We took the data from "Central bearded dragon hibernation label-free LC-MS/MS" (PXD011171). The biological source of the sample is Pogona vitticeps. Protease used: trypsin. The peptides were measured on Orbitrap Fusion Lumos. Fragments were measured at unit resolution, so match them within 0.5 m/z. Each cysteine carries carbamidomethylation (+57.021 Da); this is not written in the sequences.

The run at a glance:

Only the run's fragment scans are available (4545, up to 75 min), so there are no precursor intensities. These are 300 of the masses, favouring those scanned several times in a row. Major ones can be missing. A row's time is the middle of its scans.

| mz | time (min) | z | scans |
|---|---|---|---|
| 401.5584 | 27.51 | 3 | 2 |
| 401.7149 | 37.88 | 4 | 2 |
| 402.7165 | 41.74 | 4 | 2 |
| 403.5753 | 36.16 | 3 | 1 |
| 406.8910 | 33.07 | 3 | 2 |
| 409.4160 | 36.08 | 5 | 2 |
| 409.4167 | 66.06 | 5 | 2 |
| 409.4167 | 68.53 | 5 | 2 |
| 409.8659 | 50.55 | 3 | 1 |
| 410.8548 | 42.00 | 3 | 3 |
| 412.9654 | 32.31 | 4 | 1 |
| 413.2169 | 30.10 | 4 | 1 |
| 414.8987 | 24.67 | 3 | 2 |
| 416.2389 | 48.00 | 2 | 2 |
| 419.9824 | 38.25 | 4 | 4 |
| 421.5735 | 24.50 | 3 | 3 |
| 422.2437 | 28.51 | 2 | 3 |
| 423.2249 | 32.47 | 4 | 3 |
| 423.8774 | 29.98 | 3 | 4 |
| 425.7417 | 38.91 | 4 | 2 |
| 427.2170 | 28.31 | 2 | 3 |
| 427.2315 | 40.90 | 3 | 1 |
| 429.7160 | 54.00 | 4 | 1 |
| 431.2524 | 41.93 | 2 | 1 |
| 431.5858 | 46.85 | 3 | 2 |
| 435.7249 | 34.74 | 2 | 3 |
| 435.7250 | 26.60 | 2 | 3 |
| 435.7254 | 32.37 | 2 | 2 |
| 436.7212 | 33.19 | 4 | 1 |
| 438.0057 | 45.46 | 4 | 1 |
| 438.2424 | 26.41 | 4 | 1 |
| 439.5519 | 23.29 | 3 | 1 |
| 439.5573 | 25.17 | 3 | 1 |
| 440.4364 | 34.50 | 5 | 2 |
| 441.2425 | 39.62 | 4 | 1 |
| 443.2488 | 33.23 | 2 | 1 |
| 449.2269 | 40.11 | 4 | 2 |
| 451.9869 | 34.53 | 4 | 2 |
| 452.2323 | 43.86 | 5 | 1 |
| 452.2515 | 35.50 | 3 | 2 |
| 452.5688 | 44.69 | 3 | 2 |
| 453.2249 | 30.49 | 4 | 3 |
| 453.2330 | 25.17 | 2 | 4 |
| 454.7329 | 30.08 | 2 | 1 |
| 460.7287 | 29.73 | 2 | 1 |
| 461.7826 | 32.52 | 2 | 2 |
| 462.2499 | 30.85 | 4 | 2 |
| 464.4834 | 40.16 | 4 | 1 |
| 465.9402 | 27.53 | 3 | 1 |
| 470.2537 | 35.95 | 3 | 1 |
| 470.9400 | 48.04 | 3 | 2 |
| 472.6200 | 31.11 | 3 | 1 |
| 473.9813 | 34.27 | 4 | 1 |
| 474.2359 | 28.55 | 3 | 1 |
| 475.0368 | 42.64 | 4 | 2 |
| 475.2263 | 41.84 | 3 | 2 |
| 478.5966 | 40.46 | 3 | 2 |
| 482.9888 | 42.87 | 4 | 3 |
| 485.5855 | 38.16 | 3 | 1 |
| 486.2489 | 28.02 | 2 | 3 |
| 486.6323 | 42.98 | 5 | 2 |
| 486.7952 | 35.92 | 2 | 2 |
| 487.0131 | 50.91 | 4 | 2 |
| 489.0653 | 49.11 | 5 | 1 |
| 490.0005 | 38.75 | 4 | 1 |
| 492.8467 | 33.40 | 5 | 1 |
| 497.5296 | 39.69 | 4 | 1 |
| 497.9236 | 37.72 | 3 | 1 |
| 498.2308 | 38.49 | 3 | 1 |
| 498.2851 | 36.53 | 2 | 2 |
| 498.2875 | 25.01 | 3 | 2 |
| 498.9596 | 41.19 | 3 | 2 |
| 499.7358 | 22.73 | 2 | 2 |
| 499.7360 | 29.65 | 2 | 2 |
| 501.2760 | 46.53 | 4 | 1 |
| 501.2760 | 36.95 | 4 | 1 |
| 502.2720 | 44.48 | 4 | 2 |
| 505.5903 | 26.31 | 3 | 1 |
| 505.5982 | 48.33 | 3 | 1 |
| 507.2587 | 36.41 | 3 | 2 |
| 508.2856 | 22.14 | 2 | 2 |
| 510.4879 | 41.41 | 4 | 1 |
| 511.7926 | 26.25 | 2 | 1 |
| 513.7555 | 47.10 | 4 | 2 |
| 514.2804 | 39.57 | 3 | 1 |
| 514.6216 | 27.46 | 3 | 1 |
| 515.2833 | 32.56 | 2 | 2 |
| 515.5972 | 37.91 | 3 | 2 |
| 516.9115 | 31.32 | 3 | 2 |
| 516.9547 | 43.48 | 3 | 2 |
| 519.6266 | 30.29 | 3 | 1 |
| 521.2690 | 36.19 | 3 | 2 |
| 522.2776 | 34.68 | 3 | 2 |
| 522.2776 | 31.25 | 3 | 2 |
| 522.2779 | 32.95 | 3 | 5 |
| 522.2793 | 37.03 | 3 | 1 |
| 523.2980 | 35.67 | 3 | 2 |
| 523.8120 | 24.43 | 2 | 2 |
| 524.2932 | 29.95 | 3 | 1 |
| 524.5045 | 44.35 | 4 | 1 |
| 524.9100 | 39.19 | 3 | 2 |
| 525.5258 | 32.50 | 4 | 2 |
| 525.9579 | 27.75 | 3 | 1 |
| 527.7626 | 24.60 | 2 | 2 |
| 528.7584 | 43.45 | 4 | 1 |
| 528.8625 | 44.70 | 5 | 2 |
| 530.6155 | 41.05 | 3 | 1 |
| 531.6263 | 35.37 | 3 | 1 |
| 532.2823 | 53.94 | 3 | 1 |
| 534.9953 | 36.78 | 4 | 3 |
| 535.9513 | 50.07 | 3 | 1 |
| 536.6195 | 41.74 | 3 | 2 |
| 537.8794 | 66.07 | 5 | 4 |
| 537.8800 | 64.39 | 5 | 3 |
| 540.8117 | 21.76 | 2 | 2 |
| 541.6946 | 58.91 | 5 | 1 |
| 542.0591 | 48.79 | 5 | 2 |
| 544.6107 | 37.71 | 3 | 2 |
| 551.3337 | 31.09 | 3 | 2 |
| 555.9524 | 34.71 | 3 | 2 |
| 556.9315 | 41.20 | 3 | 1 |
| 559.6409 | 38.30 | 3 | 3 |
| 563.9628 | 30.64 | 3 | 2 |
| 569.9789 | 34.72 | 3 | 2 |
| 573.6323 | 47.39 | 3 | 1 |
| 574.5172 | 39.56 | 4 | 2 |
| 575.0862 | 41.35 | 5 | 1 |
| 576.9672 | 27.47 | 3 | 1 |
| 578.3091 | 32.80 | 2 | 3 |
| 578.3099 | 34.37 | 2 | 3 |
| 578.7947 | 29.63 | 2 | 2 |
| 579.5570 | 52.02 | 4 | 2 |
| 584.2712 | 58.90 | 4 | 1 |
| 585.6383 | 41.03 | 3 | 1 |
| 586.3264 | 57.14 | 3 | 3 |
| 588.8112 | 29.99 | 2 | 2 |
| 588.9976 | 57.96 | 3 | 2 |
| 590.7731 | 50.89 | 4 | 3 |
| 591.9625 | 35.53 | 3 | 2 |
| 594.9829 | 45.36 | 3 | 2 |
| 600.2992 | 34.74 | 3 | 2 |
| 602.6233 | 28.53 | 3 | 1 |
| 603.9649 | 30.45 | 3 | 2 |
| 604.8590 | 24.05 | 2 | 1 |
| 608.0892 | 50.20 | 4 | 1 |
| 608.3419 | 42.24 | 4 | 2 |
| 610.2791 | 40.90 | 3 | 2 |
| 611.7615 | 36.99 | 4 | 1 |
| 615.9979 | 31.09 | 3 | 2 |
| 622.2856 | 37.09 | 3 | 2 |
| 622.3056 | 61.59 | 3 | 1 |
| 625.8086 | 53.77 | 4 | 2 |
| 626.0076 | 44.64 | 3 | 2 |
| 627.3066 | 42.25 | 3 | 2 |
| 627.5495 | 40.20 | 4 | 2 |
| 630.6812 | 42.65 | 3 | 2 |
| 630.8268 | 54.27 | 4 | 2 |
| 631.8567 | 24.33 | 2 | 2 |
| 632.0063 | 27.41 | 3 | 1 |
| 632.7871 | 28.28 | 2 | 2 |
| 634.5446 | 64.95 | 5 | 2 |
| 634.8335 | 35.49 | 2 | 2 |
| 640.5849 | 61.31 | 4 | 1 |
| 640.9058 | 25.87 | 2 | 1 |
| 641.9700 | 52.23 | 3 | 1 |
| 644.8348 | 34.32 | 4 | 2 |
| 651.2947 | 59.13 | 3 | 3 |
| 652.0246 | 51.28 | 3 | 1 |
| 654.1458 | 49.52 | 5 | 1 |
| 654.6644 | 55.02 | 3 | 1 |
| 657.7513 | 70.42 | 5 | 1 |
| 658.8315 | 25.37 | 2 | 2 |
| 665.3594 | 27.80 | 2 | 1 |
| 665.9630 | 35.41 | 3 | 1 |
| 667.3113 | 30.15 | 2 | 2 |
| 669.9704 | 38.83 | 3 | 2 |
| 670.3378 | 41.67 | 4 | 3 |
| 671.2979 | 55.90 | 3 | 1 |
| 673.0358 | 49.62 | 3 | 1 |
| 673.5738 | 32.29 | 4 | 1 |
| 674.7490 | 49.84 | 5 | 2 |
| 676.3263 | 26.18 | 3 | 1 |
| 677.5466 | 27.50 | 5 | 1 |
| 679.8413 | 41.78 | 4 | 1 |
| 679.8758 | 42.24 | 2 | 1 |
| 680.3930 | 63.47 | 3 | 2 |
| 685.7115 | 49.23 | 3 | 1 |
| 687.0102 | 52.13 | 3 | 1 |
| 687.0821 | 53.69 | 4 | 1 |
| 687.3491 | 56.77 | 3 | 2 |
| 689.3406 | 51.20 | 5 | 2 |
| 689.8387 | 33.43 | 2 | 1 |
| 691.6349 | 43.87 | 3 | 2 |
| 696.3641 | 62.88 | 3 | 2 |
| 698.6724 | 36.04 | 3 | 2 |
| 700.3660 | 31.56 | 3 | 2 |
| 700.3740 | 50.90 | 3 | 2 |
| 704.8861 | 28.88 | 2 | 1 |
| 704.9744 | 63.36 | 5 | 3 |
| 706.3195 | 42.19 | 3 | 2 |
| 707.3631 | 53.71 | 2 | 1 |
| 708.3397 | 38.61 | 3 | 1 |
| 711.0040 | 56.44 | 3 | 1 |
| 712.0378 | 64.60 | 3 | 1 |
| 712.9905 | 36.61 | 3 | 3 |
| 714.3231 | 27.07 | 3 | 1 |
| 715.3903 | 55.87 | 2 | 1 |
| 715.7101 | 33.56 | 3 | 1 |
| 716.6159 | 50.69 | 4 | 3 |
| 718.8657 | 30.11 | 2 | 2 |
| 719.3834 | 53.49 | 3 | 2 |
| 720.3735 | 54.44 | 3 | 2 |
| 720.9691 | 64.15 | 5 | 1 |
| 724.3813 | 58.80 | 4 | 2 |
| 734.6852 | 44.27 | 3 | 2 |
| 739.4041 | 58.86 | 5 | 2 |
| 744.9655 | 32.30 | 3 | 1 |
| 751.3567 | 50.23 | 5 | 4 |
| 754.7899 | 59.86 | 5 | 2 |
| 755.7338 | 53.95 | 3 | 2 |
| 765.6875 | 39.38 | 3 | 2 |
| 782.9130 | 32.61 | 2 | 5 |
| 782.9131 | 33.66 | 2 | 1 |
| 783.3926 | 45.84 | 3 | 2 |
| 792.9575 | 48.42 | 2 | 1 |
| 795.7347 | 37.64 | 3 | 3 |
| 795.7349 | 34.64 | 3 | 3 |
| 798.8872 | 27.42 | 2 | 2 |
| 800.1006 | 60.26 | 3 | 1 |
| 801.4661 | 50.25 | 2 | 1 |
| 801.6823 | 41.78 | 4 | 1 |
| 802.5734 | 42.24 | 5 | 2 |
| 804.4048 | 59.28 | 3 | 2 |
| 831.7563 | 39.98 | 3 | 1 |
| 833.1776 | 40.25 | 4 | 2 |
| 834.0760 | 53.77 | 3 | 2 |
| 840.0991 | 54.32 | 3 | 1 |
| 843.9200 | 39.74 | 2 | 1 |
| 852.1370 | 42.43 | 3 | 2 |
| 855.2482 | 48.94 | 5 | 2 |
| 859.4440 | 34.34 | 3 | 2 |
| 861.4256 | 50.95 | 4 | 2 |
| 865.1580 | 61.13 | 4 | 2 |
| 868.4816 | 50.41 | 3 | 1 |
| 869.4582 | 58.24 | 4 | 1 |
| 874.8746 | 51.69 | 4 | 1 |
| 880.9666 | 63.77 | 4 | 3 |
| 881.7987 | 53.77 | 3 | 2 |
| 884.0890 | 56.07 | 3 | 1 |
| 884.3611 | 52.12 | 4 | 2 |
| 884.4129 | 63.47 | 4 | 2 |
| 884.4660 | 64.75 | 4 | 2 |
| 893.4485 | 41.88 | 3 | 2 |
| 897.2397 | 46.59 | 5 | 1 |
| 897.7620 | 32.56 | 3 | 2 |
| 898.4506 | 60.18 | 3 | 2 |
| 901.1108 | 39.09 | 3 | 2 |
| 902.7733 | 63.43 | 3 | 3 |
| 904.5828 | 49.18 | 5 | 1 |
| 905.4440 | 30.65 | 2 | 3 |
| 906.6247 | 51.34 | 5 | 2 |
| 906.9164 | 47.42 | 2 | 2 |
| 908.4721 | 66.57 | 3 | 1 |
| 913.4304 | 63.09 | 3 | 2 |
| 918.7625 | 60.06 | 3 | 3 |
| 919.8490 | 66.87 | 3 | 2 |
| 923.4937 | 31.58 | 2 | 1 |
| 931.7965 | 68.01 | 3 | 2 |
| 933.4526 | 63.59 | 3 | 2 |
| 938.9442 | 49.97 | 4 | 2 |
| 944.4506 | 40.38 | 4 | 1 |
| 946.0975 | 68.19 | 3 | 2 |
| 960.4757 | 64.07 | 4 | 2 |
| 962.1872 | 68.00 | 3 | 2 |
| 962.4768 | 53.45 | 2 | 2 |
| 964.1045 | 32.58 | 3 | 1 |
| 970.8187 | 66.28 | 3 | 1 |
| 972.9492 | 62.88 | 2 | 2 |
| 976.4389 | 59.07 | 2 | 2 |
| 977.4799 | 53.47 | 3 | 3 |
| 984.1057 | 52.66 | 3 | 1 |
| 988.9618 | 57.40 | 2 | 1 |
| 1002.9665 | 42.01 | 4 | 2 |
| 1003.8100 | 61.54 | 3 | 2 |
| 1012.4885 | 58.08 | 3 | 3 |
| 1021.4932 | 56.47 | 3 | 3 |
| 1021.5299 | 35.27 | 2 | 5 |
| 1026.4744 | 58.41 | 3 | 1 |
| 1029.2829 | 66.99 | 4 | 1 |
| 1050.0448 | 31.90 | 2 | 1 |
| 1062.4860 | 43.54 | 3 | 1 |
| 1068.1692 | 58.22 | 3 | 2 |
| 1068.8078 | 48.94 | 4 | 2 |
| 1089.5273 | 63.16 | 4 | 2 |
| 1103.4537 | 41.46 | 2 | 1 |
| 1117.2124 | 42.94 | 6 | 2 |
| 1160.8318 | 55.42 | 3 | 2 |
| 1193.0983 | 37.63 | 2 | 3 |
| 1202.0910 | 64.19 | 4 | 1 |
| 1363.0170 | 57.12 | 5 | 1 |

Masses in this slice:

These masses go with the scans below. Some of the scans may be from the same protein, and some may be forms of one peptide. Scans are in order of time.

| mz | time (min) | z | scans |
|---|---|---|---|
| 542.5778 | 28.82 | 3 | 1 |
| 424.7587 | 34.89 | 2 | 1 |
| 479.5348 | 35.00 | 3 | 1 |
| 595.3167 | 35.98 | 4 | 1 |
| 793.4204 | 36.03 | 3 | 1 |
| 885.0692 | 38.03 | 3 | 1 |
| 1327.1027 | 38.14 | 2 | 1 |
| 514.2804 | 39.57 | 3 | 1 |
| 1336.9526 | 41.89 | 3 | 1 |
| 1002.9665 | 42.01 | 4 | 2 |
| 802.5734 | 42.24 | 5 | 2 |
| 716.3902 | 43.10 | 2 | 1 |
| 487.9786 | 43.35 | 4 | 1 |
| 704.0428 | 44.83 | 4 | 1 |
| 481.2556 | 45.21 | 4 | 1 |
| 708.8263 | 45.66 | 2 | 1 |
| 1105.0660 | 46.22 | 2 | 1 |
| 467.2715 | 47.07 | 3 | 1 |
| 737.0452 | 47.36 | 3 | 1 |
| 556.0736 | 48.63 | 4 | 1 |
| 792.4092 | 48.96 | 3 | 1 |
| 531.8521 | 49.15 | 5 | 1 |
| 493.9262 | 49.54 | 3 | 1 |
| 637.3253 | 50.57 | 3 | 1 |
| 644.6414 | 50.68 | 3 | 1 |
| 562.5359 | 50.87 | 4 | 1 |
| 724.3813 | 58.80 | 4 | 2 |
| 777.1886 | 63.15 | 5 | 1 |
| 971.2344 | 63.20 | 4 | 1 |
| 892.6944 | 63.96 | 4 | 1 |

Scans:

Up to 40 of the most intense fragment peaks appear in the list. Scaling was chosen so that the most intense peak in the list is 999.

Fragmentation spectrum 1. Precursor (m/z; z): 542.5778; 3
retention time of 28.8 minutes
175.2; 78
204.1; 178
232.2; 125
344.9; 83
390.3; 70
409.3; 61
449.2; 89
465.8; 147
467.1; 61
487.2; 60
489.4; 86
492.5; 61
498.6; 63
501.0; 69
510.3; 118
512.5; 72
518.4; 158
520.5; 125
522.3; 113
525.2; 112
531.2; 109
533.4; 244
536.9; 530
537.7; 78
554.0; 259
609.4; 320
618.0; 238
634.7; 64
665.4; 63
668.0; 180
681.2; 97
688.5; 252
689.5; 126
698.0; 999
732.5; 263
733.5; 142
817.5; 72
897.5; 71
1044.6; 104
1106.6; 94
Peaks accounted for: y1 = 175.2; a2 = 204.1; b2 = 232.2; y6(2+) = 344.9; y3 = 390.3; y7(2+) = 409.3; b8-H2O(2+) or y12(3+) = 489.4; b8(2+) = 498.6; y4 = 518.4; precursor-H2O(3+) = 536.9; y9(2+) = 554.0; y10(2+) = 618.0; y6 = 688.5; y6 isotope = 689.5; y11(2+) = 698.0; y7 = 817.5; y9 = 1106.6
Best candidate: CACQCEEGIKSKR, probability 99%
From: Integrin beta (ITGB8, A0A6J0SKP1)

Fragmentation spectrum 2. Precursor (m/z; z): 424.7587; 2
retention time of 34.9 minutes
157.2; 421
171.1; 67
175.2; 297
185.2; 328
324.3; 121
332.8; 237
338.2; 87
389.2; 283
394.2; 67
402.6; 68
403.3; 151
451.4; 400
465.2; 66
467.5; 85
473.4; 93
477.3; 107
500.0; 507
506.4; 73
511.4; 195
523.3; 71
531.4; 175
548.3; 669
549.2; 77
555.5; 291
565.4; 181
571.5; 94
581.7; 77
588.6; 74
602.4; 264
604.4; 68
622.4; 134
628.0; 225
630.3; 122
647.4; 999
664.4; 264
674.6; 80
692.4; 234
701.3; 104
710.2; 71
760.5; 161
Peaks accounted for: a2 = 157.2; y1 = 175.2; b2 = 185.2; y5(2+) = 332.8; y2 = 338.2; y6(2+) = 389.2; y3-NH3 = 477.3; b5 = 511.4; y4-NH3 = 548.3; y4-NH3 isotope = 549.2; y4 = 565.4; y5-NH3 = 647.4; y5 = 664.4; y6-NH3 = 760.5
Best candidate: ALVARYR, probability 98%
From: Hemoglobin subunit alpha-1-like (LOC110089136, A0ABM5F137) (or a close relative)

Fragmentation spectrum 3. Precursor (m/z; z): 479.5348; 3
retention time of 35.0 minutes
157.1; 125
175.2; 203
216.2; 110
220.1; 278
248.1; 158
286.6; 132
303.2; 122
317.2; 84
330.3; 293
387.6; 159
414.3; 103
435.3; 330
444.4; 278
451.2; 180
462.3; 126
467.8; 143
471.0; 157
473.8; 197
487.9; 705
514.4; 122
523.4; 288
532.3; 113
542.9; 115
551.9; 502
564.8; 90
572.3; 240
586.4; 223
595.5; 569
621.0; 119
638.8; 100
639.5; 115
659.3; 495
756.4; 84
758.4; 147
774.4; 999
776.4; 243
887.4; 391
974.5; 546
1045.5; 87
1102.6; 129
Peaks accounted for: y1-H2O = 157.1; y1 = 175.2; a2 = 220.1; b2 = 248.1; y4(2+) = 286.6; b3-H2O = 317.2; y5(2+) = 330.3; y6(2+) = 387.6; y3 = 435.3; y7(2+) = 444.4; precursor-H2O(3+) = 473.8; y8(2+) = 487.9; y9-H2O(2+) = 514.4; y9(2+) = 523.4; b6-H2O = 532.3; y10-H2O(2+) = 542.9; y10(2+) = 551.9; y4 = 572.3; y11-H2O(2+) = 586.4; y11(2+) = 595.5; y12(2+) = 638.8; y5 = 659.3; y6-H2O = 756.4; y6 = 774.4; y7 = 887.4; y8 = 974.5; y9 = 1045.5; y10 = 1102.6
Best candidate: CSSGASLDSHMER, probability 99%
From: Small G protein signaling modulator 1 isoform X1 (SGSM1, A0ABM5F281)

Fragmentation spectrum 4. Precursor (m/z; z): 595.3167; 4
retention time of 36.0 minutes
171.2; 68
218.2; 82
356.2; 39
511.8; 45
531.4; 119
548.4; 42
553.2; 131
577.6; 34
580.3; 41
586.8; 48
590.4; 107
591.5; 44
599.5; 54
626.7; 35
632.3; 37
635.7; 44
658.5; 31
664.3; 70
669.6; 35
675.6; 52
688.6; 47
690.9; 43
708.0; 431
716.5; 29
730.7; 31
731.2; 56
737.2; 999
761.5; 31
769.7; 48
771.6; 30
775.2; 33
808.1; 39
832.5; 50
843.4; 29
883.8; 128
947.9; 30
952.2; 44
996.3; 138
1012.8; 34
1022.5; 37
Peaks accounted for: b2 = 171.2; y2 = 218.2; y5 = 531.4; y12(2+) = 658.5; y19(3+) = 708.0; y20(3+) = 737.2; y7 = 761.5; y8 = 832.5; y16(2+) = 883.8; y18(2+) = 1012.8
Best candidate: AVSPEEPKKPEPEKAETVVDAK, probability 99%
From: Brain acid soluble protein 1 isoform X1 (BASP1, A0ABM5GAE2)

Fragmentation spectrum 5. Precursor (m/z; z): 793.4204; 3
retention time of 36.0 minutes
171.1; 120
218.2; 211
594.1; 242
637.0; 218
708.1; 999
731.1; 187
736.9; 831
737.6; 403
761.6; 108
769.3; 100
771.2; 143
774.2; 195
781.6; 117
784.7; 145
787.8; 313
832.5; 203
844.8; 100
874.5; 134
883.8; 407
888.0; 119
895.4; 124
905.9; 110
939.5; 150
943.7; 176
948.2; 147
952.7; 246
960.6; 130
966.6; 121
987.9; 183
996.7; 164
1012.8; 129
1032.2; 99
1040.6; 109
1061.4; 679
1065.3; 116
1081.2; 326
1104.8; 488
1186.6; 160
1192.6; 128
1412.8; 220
Same neutral mass as scan 4, at another charge and at about the same time. Shared peaks include that scan's b2, y2, y7, y8, y16(2+), y18(2+), y19(3+) and y20(3+).
Peaks accounted for: b2 = 171.1; y2 = 218.2; y11(2+) = 594.1; y19(3+) = 708.1; y20(3+) = 736.9; y7 = 761.6; y14(2+) = 771.2; b14(2+) = 774.2; precursor-H2O(3+) = 787.8; y8 = 832.5; y16(2+) = 883.8; y9-NH3 = 943.7; y17(2+) = 948.2; y9 = 960.6; b9 = 966.6; y18(2+) = 1012.8; y19(2+) = 1061.4; b20(2+) = 1081.2; y20(2+) = 1104.8; y11 = 1186.6; b11 = 1192.6; y13 = 1412.8
Best candidate: AVSPEEPKKPEPEKAETVVDAK, probability 99%
From: Brain acid soluble protein 1 isoform X1 (BASP1, A0ABM5GAE2)

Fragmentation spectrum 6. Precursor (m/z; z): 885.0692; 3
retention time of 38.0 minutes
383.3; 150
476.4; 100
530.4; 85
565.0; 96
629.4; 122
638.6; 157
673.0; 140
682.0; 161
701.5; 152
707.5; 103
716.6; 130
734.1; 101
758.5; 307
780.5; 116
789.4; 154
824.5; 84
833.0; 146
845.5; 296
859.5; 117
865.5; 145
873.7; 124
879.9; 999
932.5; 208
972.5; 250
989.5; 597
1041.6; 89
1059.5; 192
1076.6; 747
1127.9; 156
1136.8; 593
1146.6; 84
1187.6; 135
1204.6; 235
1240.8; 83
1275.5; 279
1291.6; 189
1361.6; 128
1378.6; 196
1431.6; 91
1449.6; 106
Peaks accounted for: y4 = 476.4; b9(2+) = 530.4; b11(2+) = 638.6; b12-H2O(2+) = 673.0; b12(2+) = 682.0; y6 = 701.5; y7 = 758.5; b14-H2O(2+) = 780.5; b15(2+) = 833.0; y8 = 845.5; y9 = 932.5; b8 = 972.5; y10 = 989.5; b9 = 1059.5; y11 = 1076.6; y22(2+) = 1127.9; b10 = 1146.6; y12 = 1204.6; b11 = 1275.5; y13 = 1291.6; y14-NH3 = 1361.6; y14 = 1378.6; b13-H2O = 1431.6; b13 = 1449.6
Best candidate: MMHRDSTLSSESSQSGSSGPQSLTR, probability 99%
From: Small G protein signaling modulator 1 isoform X1 (SGSM1, A0ABM5F281)

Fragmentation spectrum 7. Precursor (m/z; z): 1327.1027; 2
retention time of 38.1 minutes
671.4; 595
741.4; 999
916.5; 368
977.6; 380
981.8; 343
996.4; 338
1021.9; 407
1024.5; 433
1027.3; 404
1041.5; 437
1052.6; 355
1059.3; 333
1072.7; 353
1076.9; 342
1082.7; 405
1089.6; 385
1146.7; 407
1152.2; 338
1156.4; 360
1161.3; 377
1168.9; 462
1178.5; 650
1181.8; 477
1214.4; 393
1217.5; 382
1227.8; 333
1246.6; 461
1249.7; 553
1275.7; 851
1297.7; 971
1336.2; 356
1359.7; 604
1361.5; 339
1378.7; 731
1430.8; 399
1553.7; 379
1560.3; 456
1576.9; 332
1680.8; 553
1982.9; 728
Peaks accounted for: b5 = 671.4; b6-NH3 or y7-NH3 = 741.4; b9-H2O = 1041.5; b21(2+) = 1089.6; b11 = 1275.7; y14 = 1378.7; y20 = 1982.9
Best candidate: MMHRDSTLSSESSQSGSSGPQSLTR, probability 90%
From: Small G protein signaling modulator 1 isoform X1 (SGSM1, A0ABM5F281)

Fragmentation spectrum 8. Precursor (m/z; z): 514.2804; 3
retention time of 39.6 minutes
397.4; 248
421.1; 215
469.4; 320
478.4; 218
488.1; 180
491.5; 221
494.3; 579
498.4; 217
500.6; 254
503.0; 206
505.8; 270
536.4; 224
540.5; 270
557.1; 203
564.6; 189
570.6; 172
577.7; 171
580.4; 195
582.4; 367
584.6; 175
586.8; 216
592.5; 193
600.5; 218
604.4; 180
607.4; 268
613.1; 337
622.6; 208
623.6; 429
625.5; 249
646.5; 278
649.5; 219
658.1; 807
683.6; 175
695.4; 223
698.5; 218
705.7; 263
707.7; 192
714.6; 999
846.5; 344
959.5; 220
Peaks accounted for: y4 = 469.4; b4 = 498.4; y5 = 582.4; y10(2+) = 600.5; y11(2+) = 658.1; y6 = 695.4; y12(2+) = 714.6; b7 = 846.5; b8 = 959.5
Best candidate: ILDRCSTILHQGK, probability 99%
From: Sodium/potassium-transporting ATPase subunit alpha (ATP1A3, A0ABM5ETC5)

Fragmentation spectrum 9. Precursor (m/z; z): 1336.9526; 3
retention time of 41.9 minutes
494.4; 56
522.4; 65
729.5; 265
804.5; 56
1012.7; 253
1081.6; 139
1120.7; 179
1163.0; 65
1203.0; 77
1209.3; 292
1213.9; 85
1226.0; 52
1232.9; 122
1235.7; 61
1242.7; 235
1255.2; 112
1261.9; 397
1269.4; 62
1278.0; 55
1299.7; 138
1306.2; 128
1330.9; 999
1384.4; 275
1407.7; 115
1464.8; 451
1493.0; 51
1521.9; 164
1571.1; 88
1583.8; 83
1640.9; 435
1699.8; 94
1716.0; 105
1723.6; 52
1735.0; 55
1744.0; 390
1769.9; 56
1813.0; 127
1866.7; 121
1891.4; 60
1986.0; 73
Peaks accounted for: a5 = 494.4; b5 = 522.4; y6 = 729.5; y17(2+) = 1012.7; b10 = 1081.6; y19(2+) = 1120.7; y32(3+) = 1209.3; y21(2+) = 1213.9; y33(3+) = 1232.9; y10 = 1242.7; y22-H2O(2+) = 1255.2; y34(3+) = 1261.9; b24-H2O(2+) = 1269.4; y35(3+) = 1299.7; precursor-H2O(3+) = 1330.9; b26(2+) = 1384.4; y25(2+) = 1407.7; y26(2+) = 1464.8; b15 = 1583.8; b16 or b30(2+) = 1640.9; y30(2+) = 1716.0; y31(2+) = 1744.0; b17 = 1769.9; y32(2+) = 1813.0; b19 = 1986.0
Best candidate: IISAHGCKVDNSSLTGESEPQTRSPDCTHDNPLETR, probability 90%
From: Sodium/potassium-transporting ATPase subunit alpha (ATP1A3, A0ABM5ETC5)

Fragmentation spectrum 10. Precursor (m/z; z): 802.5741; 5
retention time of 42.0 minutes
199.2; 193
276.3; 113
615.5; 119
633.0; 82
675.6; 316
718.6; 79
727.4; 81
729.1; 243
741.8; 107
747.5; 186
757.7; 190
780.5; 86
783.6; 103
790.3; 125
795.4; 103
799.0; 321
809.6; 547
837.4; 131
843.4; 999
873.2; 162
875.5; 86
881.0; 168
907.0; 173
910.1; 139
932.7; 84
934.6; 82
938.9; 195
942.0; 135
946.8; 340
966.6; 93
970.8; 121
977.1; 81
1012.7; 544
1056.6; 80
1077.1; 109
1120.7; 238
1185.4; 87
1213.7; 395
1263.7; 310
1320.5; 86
Same neutral mass as scan 9, in a different charge state and at about the same time. The peaks in common include scan 9's y17(2+), y19(2+) and y21(2+).
Peaks accounted for: a2 = 199.2; y2 = 276.3; y5 = 615.5; y18(3+) = 718.6; y19(3+) = 747.5; precursor-H2O(5+) = 799.0; y21(3+) = 809.6; y22(3+) = 843.4; y23(3+) = 881.0; y24(3+) = 910.1; y25(3+) = 938.9; b9 = 966.6; y17(2+) = 1012.7; y18(2+) = 1077.1; y19(2+) = 1120.7; y20(2+) = 1185.4; y21(2+) = 1213.7; y22(2+) = 1263.7; y23(2+) = 1320.5
Best candidate: IISAHGCKVDNSSLTGESEPQTRSPDCTHDNPLETR, probability 90%
From: Sodium/potassium-transporting ATPase subunit alpha (ATP1A3, A0ABM5ETC5)

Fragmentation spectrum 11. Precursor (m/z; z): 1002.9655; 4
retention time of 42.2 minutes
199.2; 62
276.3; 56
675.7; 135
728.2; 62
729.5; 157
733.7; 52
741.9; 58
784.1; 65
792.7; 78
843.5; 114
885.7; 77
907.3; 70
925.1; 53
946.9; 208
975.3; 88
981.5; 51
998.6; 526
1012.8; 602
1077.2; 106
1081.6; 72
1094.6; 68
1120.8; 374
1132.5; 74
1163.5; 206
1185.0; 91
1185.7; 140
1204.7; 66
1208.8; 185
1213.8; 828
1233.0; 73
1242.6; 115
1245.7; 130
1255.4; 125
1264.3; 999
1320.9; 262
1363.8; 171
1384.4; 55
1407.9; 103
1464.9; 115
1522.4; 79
The same neutral mass as scan 10, in a different charge state and at about the same time. Recurring here: that scan's y2, y17(2+), y18(2+), y19(2+), y20(2+), y21(2+), y22(3+) and y23(2+).
Peaks accounted for: a2 = 199.2; y2 = 276.3; y12(2+) = 728.2; y6 = 729.5; b15(2+) = 792.7; y22(3+) = 843.5; b17(2+) = 885.7; y8 = 981.5; precursor-H2O(4+) = 998.6; y17(2+) = 1012.8; y18(2+) = 1077.2; b10 = 1081.6; y19(2+) = 1120.8; y31(3+) = 1163.5; y20(2+) = 1185.0; y21-H2O(2+) = 1204.7; y21(2+) = 1213.8; y10 = 1242.6; y22-H2O(2+) or y22-NH3(2+) = 1255.4; y22(2+) = 1264.3; y23(2+) = 1320.9; b26(2+) = 1384.4; y25(2+) = 1407.9; y26(2+) = 1464.9; y27(2+) = 1522.4
Best candidate: IISAHGCKVDNSSLTGESEPQTRSPDCTHDNPLETR, probability 99%
From: Sodium/potassium-transporting ATPase subunit alpha (ATP1A3, A0ABM5ETC5)

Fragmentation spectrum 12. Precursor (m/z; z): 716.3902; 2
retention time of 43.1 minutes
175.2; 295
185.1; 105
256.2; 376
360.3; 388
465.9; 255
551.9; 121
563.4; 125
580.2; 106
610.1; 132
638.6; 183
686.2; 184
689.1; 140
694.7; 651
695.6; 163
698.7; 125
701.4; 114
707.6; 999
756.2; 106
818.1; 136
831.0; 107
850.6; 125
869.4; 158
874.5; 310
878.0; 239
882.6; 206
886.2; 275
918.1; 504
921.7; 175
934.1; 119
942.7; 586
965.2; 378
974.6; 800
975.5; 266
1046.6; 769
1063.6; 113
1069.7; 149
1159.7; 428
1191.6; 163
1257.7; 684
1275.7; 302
Peaks accounted for: y1 = 175.2; b3 = 256.2; y5 = 563.4; y12(2+) = 638.6; y6-H2O = 701.4; precursor-H2O(2+) = 707.6; b9 = 869.4; y10 = 1063.6; b11 = 1069.7; b13 = 1257.7; y12 = 1275.7
Best candidate: GVVIATGDRTVMGR, probability 90%
From: Sodium/potassium-transporting ATPase subunit alpha (ATP1A3, A0ABM5ETC5)

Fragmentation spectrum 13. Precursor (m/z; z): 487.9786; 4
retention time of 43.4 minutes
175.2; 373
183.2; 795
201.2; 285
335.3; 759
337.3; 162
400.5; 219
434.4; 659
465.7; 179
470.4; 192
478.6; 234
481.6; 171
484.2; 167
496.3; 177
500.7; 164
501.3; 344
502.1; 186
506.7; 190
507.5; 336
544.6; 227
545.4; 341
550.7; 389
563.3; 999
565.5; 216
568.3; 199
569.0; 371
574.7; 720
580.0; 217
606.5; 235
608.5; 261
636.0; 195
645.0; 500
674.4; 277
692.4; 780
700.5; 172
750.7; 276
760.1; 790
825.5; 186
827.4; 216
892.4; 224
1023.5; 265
Peaks accounted for: y1 = 175.2; a2 = 201.2; y2 = 335.3; y3 = 434.4; y13(3+) = 550.7; y4 = 563.3; y14(3+) = 574.7; y10-H2O(2+) = 636.0; y10(2+) = 645.0; y5-H2O = 674.4; y5 = 692.4; y11-H2O(2+) = 700.5; y12(2+) = 760.1; y13(2+) = 825.5; y7 = 892.4; y8 = 1023.5
Best candidate: EVAMTEHKMSIEEVCR, probability 99%
From: Sodium/potassium-transporting ATPase subunit alpha (ATP1A3, A0ABM5ETC5)

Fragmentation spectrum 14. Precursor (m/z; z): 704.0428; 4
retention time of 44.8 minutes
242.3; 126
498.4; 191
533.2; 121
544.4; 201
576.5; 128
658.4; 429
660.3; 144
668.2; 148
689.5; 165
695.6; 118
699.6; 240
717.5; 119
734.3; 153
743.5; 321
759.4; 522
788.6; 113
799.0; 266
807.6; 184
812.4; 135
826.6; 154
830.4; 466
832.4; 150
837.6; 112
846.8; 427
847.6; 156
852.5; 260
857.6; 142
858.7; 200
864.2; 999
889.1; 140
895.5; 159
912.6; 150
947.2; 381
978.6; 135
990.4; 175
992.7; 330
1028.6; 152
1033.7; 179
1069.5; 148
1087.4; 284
Peaks accounted for: b2 = 242.3; y3 = 498.4; y8(2+) = 544.4; b14(3+) = 576.5; y4 = 658.4; precursor-H2O(4+) = 699.6; b12-H2O(2+) = 717.5; y5 = 759.4; y6-H2O = 812.4; y6 = 830.4; b14(2+) = 864.2; b15(2+) = 912.6; y7 = 990.4; b16(2+) = 992.7; y8-H2O or b18-H2O(2+) = 1069.5; y8 = 1087.4
Best candidate: LQESCLGHRLPCCDPCATCYCR, probability 90%
From: Agouti-related protein (AGRP, A0A6J0U2H1)

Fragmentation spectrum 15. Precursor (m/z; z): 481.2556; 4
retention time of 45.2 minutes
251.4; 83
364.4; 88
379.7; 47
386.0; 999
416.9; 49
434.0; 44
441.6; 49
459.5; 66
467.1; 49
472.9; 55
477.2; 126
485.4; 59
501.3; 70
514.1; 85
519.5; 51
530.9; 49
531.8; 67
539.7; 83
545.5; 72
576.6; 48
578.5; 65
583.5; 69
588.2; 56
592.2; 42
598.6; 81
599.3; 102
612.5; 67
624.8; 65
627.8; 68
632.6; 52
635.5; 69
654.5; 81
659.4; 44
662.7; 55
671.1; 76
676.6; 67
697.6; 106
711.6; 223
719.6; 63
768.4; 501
Peaks accounted for: y4(2+) = 251.4; y3 = 364.4; y10(3+) or b4 = 386.0; precursor-H2O(4+) = 477.2; b5 = 485.4; y4 = 501.3; b10(2+) = 519.5; b16(3+) = 539.7; b12(2+) = 632.6; y6 = 659.4; y12(2+) = 671.1; b14(2+) = 711.6; y13(2+) = 719.6; b8 = 768.4
Best candidate: GGDRVPADLRIISAHGCK, probability 99%
From: Sodium/potassium-transporting ATPase subunit alpha (ATP1A3, A0ABM5ETC5)

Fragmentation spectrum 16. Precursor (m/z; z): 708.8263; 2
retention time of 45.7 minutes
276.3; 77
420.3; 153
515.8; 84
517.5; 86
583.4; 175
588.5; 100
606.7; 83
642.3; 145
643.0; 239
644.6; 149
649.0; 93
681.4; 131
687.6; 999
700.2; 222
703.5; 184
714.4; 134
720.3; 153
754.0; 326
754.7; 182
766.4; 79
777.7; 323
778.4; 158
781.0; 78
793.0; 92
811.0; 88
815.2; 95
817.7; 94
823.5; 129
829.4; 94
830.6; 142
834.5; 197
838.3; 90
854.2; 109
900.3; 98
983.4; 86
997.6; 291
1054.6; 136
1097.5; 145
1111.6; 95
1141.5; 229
Peaks accounted for: b2 = 276.3; y5 = 420.3; b4 = 517.5; y6 = 583.4; b5 = 588.5; precursor-H2O(2+) = 700.2; b6 = 703.5; y7 = 714.4; y8 = 829.4; b7 = 834.5; y9 = 900.3; b8 = 997.6; b9 = 1054.6; b10 = 1111.6; y11 = 1141.5
Best candidate: FKKLADMYGGGDD, probability 99%
From: Cadherin-2 (CDH2, A0A6J0UV58)

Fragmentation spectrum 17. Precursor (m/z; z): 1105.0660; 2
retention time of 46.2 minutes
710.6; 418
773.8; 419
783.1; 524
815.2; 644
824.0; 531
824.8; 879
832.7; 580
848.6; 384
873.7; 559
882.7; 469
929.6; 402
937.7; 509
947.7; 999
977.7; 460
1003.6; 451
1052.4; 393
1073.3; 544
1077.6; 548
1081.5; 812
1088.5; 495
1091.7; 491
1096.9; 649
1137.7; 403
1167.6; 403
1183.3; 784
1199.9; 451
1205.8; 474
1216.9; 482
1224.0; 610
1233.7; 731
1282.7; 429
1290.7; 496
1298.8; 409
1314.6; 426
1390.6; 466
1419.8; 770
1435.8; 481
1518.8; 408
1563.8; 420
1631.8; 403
Peaks accounted for: b8 = 848.6; b9 = 977.7; b11 = 1233.7; b12 = 1290.7; b13 = 1419.8; b15 = 1563.8
Best candidate: TAGVHIIREQQGEGSTVEINA, probability 90%
From: Hepatic and glial cell adhesion molecule (HEPACAM, A0ABM5EPC7)

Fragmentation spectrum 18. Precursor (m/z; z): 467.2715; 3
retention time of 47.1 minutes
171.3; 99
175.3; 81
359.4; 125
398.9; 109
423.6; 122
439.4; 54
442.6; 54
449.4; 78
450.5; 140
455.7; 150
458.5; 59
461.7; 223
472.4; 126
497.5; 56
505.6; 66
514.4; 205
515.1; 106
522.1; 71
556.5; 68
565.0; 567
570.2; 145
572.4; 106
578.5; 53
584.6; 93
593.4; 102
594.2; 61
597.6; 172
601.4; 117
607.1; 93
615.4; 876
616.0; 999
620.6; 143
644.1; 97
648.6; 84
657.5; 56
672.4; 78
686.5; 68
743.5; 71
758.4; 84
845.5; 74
Peaks accounted for: b2 = 171.3; y1 = 175.3; y3 = 359.4; y8(2+) = 450.5; precursor-H2O(3+) = 461.7; y4 = 472.4; y9-H2O(2+) = 505.6; y9(2+) = 514.4; y10(2+) = 565.0; y5-NH3 = 584.6; y5 = 601.4; y11(2+) = 615.4; b6 = 657.5; y6 = 672.4; y7 = 743.5
Best candidate: GLTTQRAAEILAR, probability 99%
From: a variant or close relative of Sodium/potassium-transporting ATPase subunit alpha (ATP1A3, A0ABM5ETC5)

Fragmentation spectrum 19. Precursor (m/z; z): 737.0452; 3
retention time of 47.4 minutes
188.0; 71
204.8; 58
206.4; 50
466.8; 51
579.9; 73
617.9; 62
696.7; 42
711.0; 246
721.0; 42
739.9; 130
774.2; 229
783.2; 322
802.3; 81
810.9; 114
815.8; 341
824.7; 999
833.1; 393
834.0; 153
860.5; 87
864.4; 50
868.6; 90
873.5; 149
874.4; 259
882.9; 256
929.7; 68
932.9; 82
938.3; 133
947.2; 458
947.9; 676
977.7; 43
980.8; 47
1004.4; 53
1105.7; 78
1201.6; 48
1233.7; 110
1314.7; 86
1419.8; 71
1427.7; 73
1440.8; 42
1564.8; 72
Same neutral mass as scan 17, at another charge. Recurring here: scan 17's b9, b11 and b13.
Peaks accounted for: b15-NH3(2+) = 774.2; y15(2+) = 815.8; b16(2+) = 833.1; b17-H2O(2+) = 873.5; b17(2+) = 882.9; b18-H2O(2+) or b18-NH3(2+) = 938.3; b18(2+) = 947.2; b9 = 977.7; b10 = 1105.7; b11 = 1233.7; b13 = 1419.8
Best candidate: TAGVHIIREQQGEGSTVEINA, probability 90%
From: Hepatic and glial cell adhesion molecule (HEPACAM, A0ABM5EPC7)

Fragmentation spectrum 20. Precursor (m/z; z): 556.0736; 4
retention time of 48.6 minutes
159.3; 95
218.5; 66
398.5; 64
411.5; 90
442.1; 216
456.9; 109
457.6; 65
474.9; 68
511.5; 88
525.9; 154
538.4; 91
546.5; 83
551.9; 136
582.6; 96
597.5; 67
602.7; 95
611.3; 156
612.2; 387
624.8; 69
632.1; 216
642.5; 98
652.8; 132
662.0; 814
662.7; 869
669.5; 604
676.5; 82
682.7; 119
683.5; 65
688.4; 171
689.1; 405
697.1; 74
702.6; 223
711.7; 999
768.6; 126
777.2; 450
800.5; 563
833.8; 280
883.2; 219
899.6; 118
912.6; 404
Peaks accounted for: y9(2+) = 456.9; y14(3+) = 474.9; b6-H2O = 538.4; precursor-H2O(4+) = 551.9; y12(2+) = 611.3; y18(3+) = 632.1; y13(2+) = 662.0; b7 = 669.5; y20(3+) = 688.4; y7 = 702.6; y14(2+) = 711.7; y15(2+) = 777.2; b8 = 800.5; y16(2+) = 833.8; y17(2+) = 883.2; b9 = 899.6; y9 = 912.6
Best candidate: SAGIKVIMVTGDHPITAKAIAK, probability 99%
From: Sodium/potassium-transporting ATPase subunit alpha (ATP1A3, A0ABM5ETC5)

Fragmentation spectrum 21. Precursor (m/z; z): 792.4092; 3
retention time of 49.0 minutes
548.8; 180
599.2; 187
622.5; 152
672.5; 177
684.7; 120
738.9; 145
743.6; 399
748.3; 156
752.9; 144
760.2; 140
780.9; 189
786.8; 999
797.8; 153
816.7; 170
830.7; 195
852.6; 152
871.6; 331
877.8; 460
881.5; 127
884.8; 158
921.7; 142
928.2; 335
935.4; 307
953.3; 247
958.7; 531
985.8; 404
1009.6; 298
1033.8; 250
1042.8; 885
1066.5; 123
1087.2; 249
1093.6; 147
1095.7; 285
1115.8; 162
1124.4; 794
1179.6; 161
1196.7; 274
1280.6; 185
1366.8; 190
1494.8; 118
Peaks accounted for: y10(2+) = 548.8; y11(2+) = 599.2; b5 = 622.5; y6 = 672.5; y7 = 743.6; y14(2+) = 748.3; b13(2+) = 752.9; precursor-H2O(3+) = 786.8; y15(2+) = 797.8; b15(2+) = 852.6; y8 = 871.6; y16(2+) = 877.8; b7 = 881.5; y17(2+) = 935.4; y9 = 958.7; y18(2+) = 985.8; b8 = 1009.6; y19-H2O(2+) = 1033.8; y19(2+) = 1042.8; b9 = 1066.5; y10 = 1095.7; y20(2+) = 1124.4; b10 = 1179.6; y11 = 1196.7; b11 = 1280.6; y13 = 1366.8; y14 = 1494.8
Best candidate: KYNTDCVQGLTHSKAAEILAR, probability 99%
From: Sodium/potassium-transporting ATPase subunit alpha (ATP1A3, A0ABM5ETC5)

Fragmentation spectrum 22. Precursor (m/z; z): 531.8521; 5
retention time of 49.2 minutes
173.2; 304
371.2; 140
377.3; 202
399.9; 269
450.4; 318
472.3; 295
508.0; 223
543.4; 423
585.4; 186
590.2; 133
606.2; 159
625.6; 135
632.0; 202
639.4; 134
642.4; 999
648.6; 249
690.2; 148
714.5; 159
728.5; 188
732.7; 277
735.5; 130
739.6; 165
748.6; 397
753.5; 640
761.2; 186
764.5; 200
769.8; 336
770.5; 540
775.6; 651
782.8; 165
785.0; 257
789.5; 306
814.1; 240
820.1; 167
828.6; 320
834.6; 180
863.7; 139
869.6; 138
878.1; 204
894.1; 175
Peaks accounted for: y3 = 371.2; y4 = 472.3; b13(3+) = 543.4; y5 = 585.4; b5 = 590.2; y6 = 642.4; y18(3+) = 732.7; y7 = 770.5; y19(3+) = 775.6; b13(2+) = 814.1; y8 = 869.6; b14(2+) = 894.1
Best candidate: MSIEEVCRKYNTDCVQGLTHSK, probability 99%
From: Sodium/potassium-transporting ATPase subunit alpha (ATP1A3, A0ABM5ETC5)

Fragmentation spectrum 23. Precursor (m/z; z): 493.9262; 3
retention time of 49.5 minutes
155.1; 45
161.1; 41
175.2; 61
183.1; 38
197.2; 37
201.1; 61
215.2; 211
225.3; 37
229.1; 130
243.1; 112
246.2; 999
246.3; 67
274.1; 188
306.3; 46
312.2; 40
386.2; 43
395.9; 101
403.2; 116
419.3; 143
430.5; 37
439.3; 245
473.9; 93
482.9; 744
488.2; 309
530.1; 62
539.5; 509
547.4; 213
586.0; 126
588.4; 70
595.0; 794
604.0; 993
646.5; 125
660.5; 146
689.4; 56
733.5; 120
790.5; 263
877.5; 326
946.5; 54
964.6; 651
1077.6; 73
Peaks accounted for: y1 = 175.2; a2 = 246.2; b2 = 274.1; y2 = 306.3; y7(2+) = 395.9; b3 = 403.2; y3 = 419.3; y8-H2O(2+) = 430.5; y8(2+) = 439.3; y9-H2O(2+) = 473.9; y9(2+) = 482.9; precursor-H2O(3+) = 488.2; y10(2+) = 539.5; y4 = 547.4; y11-H2O(2+) = 595.0; y11(2+) = 604.0; y5 = 646.5; y12(2+) = 660.5; y6 = 733.5; y7 = 790.5; y8 = 877.5; y9-H2O = 946.5; y9 = 964.6; y10 = 1077.6
Best candidate: CIELSSGSVKLMR, probability 99%
From: Sodium/potassium-transporting ATPase subunit alpha (ATP1A3, A0ABM5ETC5)

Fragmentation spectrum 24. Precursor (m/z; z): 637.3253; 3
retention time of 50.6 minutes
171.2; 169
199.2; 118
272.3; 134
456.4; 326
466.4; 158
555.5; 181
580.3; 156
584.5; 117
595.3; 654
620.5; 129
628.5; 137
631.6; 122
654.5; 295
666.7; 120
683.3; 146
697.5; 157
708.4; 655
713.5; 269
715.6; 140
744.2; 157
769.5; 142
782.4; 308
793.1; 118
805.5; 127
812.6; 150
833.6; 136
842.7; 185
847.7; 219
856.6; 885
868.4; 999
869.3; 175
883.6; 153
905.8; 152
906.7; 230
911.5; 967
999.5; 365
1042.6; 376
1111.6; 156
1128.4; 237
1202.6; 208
Peaks accounted for: a2 = 171.2; b2 = 199.2; a3 = 272.3; b8(2+) or b4 = 456.4; y3 = 466.4; b5 = 555.5; y4 = 595.3; precursor-H2O(3+) = 631.6; b6 = 654.5; y5 = 708.4; b7 = 782.4; y13(2+) = 856.6; y6 = 868.4; y6 isotope = 869.3; y14(2+) = 905.8; b8 = 911.5; y7 = 999.5; b9 = 1042.6; y8 = 1128.4; b10 = 1202.6
Best candidate: VVTRVVQEMCIEQYR, probability 99%
From: LOW QUALITY PROTEIN: uncharacterized protein (LOC110075192, A0ABM5EQ32)

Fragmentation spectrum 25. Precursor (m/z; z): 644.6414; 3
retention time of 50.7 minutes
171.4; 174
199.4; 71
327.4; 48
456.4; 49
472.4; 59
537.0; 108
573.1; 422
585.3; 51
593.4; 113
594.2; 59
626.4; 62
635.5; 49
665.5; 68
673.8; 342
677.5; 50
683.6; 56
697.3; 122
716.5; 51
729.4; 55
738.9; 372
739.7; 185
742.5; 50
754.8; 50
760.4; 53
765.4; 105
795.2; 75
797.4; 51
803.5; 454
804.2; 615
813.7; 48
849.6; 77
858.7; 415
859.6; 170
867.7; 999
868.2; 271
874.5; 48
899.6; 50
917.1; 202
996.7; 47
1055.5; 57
Peaks accounted for: a2 = 171.4; b4 = 456.4; y7(2+) = 472.4; y8(2+) = 537.0; y9(2+) = 593.4; y10(2+) = 673.8; b6-H2O = 729.4; y11(2+) = 738.9; y6-H2O = 797.4; y12(2+) = 803.5; y13(2+) = 867.7; y14(2+) = 917.1; y8-NH3 = 1055.5
Best candidate: VVQEMCIEQYRSFSR, probability 99%
From: LOW QUALITY PROTEIN: uncharacterized protein (LOC110075192, A0ABM5EQ32)

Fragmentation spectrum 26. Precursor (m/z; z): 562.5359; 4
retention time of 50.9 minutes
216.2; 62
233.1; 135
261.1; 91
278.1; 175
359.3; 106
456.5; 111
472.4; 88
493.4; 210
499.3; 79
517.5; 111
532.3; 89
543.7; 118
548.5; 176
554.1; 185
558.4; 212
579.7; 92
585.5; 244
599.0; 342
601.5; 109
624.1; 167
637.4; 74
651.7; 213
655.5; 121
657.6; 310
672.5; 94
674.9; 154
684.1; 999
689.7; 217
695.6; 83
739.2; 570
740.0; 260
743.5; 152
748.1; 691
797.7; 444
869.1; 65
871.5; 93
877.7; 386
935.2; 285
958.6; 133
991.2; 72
Against scan 21, this peptide measures about 128.09 Da lighter. Shared peaks include scan 21's y8, y9, y10(2+), y11(2+), y14(2+), y15(2+), y16(2+) and y17(2+).
Peaks accounted for: b2-NH3 = 261.1; b2 = 278.1; y3 = 359.3; y13(3+) = 456.5; y4 = 472.4; y14(3+) = 499.3; y15(3+) = 532.3; y10(2+) = 548.5; precursor-H2O(4+) = 558.4; y16(3+) = 585.5; y11(2+) = 599.0; y5 = 601.5; y12(2+) = 655.5; y18(3+) = 657.6; y6 = 672.5; y13-H2O(2+) = 674.9; y13(2+) = 684.1; y19(3+) = 695.6; y7 = 743.5; y14(2+) = 748.1; y15(2+) = 797.7; y8 = 871.5; y16(2+) = 877.7; y17(2+) = 935.2; y9 = 958.6
Best candidate: YNTDCVQGLTHSKAAEILAR, probability 99%
From: Sodium/potassium-transporting ATPase subunit alpha (ATP1A3, A0ABM5ETC5)

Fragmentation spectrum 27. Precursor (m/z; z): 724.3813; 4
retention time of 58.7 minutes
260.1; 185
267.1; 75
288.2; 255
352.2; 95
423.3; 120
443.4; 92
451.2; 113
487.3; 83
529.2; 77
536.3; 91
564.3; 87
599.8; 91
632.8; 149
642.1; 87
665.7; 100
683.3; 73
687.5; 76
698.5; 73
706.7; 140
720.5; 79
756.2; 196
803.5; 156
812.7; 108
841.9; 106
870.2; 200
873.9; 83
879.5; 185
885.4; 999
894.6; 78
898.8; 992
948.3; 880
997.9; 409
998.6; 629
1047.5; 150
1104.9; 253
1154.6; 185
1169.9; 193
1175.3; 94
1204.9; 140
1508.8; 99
Peaks accounted for: b2 = 260.1; y2 = 288.2; b8(2+) = 451.2; b4 = 487.3; y12(2+) = 642.1; y19(3+) = 665.7; b6 = 687.5; y20(3+) = 698.5; y13(2+) = 706.7; y14(2+) = 756.2; y15-H2O(2+) or y23(3+) = 803.5; y15(2+) = 812.7; y16(2+) = 870.2; y25(3+) = 879.5; y17(2+) = 898.8; y18(2+) = 948.3; y19(2+) = 997.9; y9 = 998.6; y20(2+) = 1047.5; y21(2+) = 1104.9; y23(2+) = 1204.9
Best candidate: MQLNAEDVVVGDLVEVKGGDRVPADLR, probability 99%
From: Sodium/potassium-transporting ATPase subunit alpha (ATP1A3, A0ABM5ETC5)

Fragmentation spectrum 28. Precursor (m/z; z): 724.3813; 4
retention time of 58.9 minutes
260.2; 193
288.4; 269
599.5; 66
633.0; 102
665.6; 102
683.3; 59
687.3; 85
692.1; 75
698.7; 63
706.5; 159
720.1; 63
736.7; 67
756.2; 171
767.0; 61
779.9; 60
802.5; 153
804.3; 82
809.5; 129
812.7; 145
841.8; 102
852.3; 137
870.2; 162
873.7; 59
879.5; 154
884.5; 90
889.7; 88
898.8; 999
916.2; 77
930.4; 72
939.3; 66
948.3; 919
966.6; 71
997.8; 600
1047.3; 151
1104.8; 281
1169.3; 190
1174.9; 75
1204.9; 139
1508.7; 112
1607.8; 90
The same precursor as scan 27 and at about the same time. The peaks in common include scan 27's y17(2+), y18(2+), y19(2+), y19(3+), y20(2+), y20(3+), y23(2+) and y25(3+).
Peaks accounted for: b2 = 260.2; y2 = 288.4; y17(3+) = 599.5; y19(3+) = 665.6; b6 = 687.3; y20(3+) = 698.7; y13(2+) = 706.5; precursor-H2O(4+) = 720.1; y14(2+) = 756.2; y22(3+) = 779.9; b7 = 802.5; y7-NH3 = 809.5; y15(2+) = 812.7; y24(3+) = 841.8; y16(2+) or b25(3+) = 870.2; y25(3+) = 879.5; b8-NH3 = 884.5; y17-H2O(2+) = 889.7; y17(2+) = 898.8; y18-H2O(2+) = 939.3; y18(2+) = 948.3; y19(2+) = 997.8; y20(2+) = 1047.3; y22(2+) = 1169.3; y23(2+) = 1204.9
Best candidate: MQLNAEDVVVGDLVEVKGGDRVPADLR, probability 99%
From: Sodium/potassium-transporting ATPase subunit alpha (ATP1A3, A0ABM5ETC5)

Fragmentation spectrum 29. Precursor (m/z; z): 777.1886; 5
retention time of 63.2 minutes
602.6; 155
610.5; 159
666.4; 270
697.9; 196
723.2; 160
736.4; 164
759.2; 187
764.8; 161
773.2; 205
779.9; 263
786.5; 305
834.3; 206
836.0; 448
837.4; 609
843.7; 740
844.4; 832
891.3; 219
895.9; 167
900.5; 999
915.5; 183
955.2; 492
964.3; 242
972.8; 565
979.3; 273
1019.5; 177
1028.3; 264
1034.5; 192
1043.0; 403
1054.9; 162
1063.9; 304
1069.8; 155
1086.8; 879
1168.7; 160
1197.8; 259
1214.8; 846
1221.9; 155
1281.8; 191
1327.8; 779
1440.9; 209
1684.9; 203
Peaks accounted for: y8 = 972.8; b18(2+) = 979.3; y17(2+) = 1028.3; b19(2+) = 1043.0; y18(2+) = 1063.9; y9-NH3 = 1069.8; y9 = 1086.8; b11 = 1168.7; y10-NH3 = 1197.8; y10 = 1214.8; b22(2+) = 1221.9; b12 = 1281.8; y11 = 1327.8; y12 = 1440.9; y14 = 1684.9
Best candidate: DAKACVIHGTDLKDMTAEQIDEILQNHTEIVFAR, probability 90%
From: Sodium/potassium-transporting ATPase subunit alpha (ATP1A3, A0ABM5ETC5)

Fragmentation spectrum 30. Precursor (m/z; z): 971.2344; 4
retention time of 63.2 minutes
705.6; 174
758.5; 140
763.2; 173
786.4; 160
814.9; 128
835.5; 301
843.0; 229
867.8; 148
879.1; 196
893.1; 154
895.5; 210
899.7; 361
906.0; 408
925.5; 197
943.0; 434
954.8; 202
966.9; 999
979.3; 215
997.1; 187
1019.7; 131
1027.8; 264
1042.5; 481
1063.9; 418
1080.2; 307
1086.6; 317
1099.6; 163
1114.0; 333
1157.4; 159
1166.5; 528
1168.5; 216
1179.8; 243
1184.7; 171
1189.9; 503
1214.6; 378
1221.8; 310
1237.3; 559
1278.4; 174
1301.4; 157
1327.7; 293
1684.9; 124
Same neutral mass as scan 29, at another charge and at about the same time. Shared peaks include scan 29's b11, b18(2+), b22(2+), y9, y10, y11, y14 and y18(2+).
Peaks accounted for: b13(2+) = 705.6; b7 = 758.5; b14(2+) = 763.2; b22(3+) = 814.9; y7 = 835.5; y14(2+) = 843.0; y22(3+) = 867.8; b16(2+) = 879.1; b8 = 895.5; precursor-H2O(4+) = 966.9; b18(2+) = 979.3; y27(3+) = 1042.5; y18(2+) = 1063.9; y28(3+) = 1080.2; y9 = 1086.6; b20(2+) = 1099.6; y19(2+) = 1114.0; b21(2+) = 1157.4; y30(3+) = 1166.5; b11 = 1168.5; y20(2+) = 1179.8; y31(3+) = 1189.9; y10 = 1214.6; b22(2+) = 1221.8; y21(2+) = 1237.3; b23(2+) = 1278.4; y22(2+) = 1301.4; y11 = 1327.7; y14 = 1684.9
Best candidate: DAKACVIHGTDLKDMTAEQIDEILQNHTEIVFAR, probability 99%
From: Sodium/potassium-transporting ATPase subunit alpha (ATP1A3, A0ABM5ETC5)

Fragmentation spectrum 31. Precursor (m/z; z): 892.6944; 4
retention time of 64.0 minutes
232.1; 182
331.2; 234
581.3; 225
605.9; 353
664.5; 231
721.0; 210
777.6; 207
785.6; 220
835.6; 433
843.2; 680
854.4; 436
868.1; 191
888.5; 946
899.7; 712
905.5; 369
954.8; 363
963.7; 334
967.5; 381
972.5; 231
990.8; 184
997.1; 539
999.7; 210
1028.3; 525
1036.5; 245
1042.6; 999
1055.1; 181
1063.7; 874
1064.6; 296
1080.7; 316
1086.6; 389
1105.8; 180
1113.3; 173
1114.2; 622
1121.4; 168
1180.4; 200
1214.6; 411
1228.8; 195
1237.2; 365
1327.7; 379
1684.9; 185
Compared with scan 29, the neutral mass is about 314.16 Da lighter. Shared peaks include scan 29's y8, y9, y10, y11, y14, y17(2+) and y18(2+). Moved by the same mass: scan 29's b11 to 854.4 (b8 here), b12 to 967.5 (b9 here).
Peaks accounted for: b2 = 232.1; b3 = 331.2; b5 = 581.3; b11(2+) = 605.9; y11(2+) = 664.5; y12(2+) = 721.0; y13(2+) or b21(3+) = 785.6; y7 = 835.6; y14(2+) = 843.2; b8 = 854.4; y22(3+) = 868.1; precursor-H2O(4+) = 888.5; y15(2+) = 899.7; y23(3+) = 905.5; y16(2+) = 963.7; b9 = 967.5; y8 = 972.5; b18(2+) = 999.7; y17(2+) = 1028.3; y27-H2O(3+) or y27-NH3(3+) = 1036.5; y27(3+) = 1042.6; y18(2+) = 1063.7; y9 = 1086.6; y29(3+) = 1113.3; y19(2+) = 1114.2; b20(2+) = 1121.4; y10 = 1214.6; y21(2+) = 1237.2; y11 = 1327.7; y14 = 1684.9
Best candidate: ACVIHGTDLKDMTAEQIDEILQNHTEIVFAR, probability 99%
From: Sodium/potassium-transporting ATPase subunit alpha (ATP1A3, A0ABM5ETC5)

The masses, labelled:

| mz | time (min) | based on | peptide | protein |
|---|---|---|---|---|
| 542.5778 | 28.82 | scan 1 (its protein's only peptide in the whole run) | CACQCEEGIKSKR | ITGB8 (rests on one peptide) |
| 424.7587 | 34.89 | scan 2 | ALVARYR | Hemoglobin subunit alpha-1-like (A0ABM5F137) (or a close relative) |
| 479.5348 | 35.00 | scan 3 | CSSGASLDSHMER | SGSM1 |
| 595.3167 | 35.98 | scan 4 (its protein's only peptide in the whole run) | AVSPEEPKKPEPEKAETVVDAK | BASP1 (rests on one peptide) |
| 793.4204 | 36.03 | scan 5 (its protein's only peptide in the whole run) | AVSPEEPKKPEPEKAETVVDAK | BASP1 (rests on one peptide) |
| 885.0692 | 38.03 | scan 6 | MMHRDSTLSSESSQSGSSGPQSLTR | SGSM1 |
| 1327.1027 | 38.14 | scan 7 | MMHRDSTLSSESSQSGSSGPQSLTR | SGSM1 |
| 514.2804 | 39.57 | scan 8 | ILDRCSTILHQGK | ATP1A3 |
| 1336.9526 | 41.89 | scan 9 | IISAHGCKVDNSSLTGESEPQTRSPDCTHDNPLETR | ATP1A3 |
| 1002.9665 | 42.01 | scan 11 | IISAHGCKVDNSSLTGESEPQTRSPDCTHDNPLETR | ATP1A3 |
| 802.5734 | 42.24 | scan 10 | IISAHGCKVDNSSLTGESEPQTRSPDCTHDNPLETR | ATP1A3 |
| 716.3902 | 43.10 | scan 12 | GVVIATGDRTVMGR | ATP1A3 |
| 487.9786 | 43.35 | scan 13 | EVAMTEHKMSIEEVCR | ATP1A3 |
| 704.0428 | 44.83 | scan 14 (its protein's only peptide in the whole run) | LQESCLGHRLPCCDPCATCYCR | AGRP (rests on one peptide) |
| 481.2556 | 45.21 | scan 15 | GGDRVPADLRIISAHGCK | ATP1A3 |
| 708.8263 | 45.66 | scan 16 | FKKLADMYGGGDD | CDH2 |
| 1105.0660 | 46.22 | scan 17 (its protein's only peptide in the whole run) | TAGVHIIREQQGEGSTVEINA | HEPACAM (rests on one peptide) |
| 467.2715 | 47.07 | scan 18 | GLTTQRAAEILAR | a variant or close relative of ATP1A3 |
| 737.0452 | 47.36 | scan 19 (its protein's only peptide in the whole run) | TAGVHIIREQQGEGSTVEINA | HEPACAM (rests on one peptide) |
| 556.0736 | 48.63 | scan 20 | SAGIKVIMVTGDHPITAKAIAK | ATP1A3 |
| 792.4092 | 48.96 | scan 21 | KYNTDCVQGLTHSKAAEILAR | ATP1A3 |
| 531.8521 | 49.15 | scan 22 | MSIEEVCRKYNTDCVQGLTHSK | ATP1A3 |
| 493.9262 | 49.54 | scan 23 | CIELSSGSVKLMR | ATP1A3 |
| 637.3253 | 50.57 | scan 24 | VVTRVVQEMCIEQYR | LOW QUALITY PROTEIN: uncharacterized protein (A0ABM5EQ32) |
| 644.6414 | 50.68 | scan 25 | VVQEMCIEQYRSFSR | LOW QUALITY PROTEIN: uncharacterized protein (A0ABM5EQ32) |
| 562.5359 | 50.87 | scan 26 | YNTDCVQGLTHSKAAEILAR | ATP1A3 |
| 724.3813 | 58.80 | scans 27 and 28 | MQLNAEDVVVGDLVEVKGGDRVPADLR | ATP1A3 |
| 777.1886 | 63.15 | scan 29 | DAKACVIHGTDLKDMTAEQIDEILQNHTEIVFAR | ATP1A3 |
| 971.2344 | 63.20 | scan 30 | DAKACVIHGTDLKDMTAEQIDEILQNHTEIVFAR | ATP1A3 |
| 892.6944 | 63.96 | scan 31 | ACVIHGTDLKDMTAEQIDEILQNHTEIVFAR | ATP1A3 |

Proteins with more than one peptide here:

- Scans 3, 6 and 7: 2 peptides of Small G protein signaling modulator 1 isoform X1 (SGSM1, A0ABM5F281). These scans cover residues 688-725 of its 1171 residues.
- Scans 8, 9, 10, 11, 12, 13, 15, 18, 20, 21, 22, 23, 26, 27, 28, 29, 30 and 31: 14 peptides of Sodium/potassium-transporting ATPase subunit alpha (ATP1A3, A0ABM5ETC5) or of its close relatives.
- Scans 24 and 25: 2 peptides of LOW QUALITY PROTEIN: uncharacterized protein (LOC110075192, A0ABM5EQ32). These scans cover residues 471-489 of its 711 residues.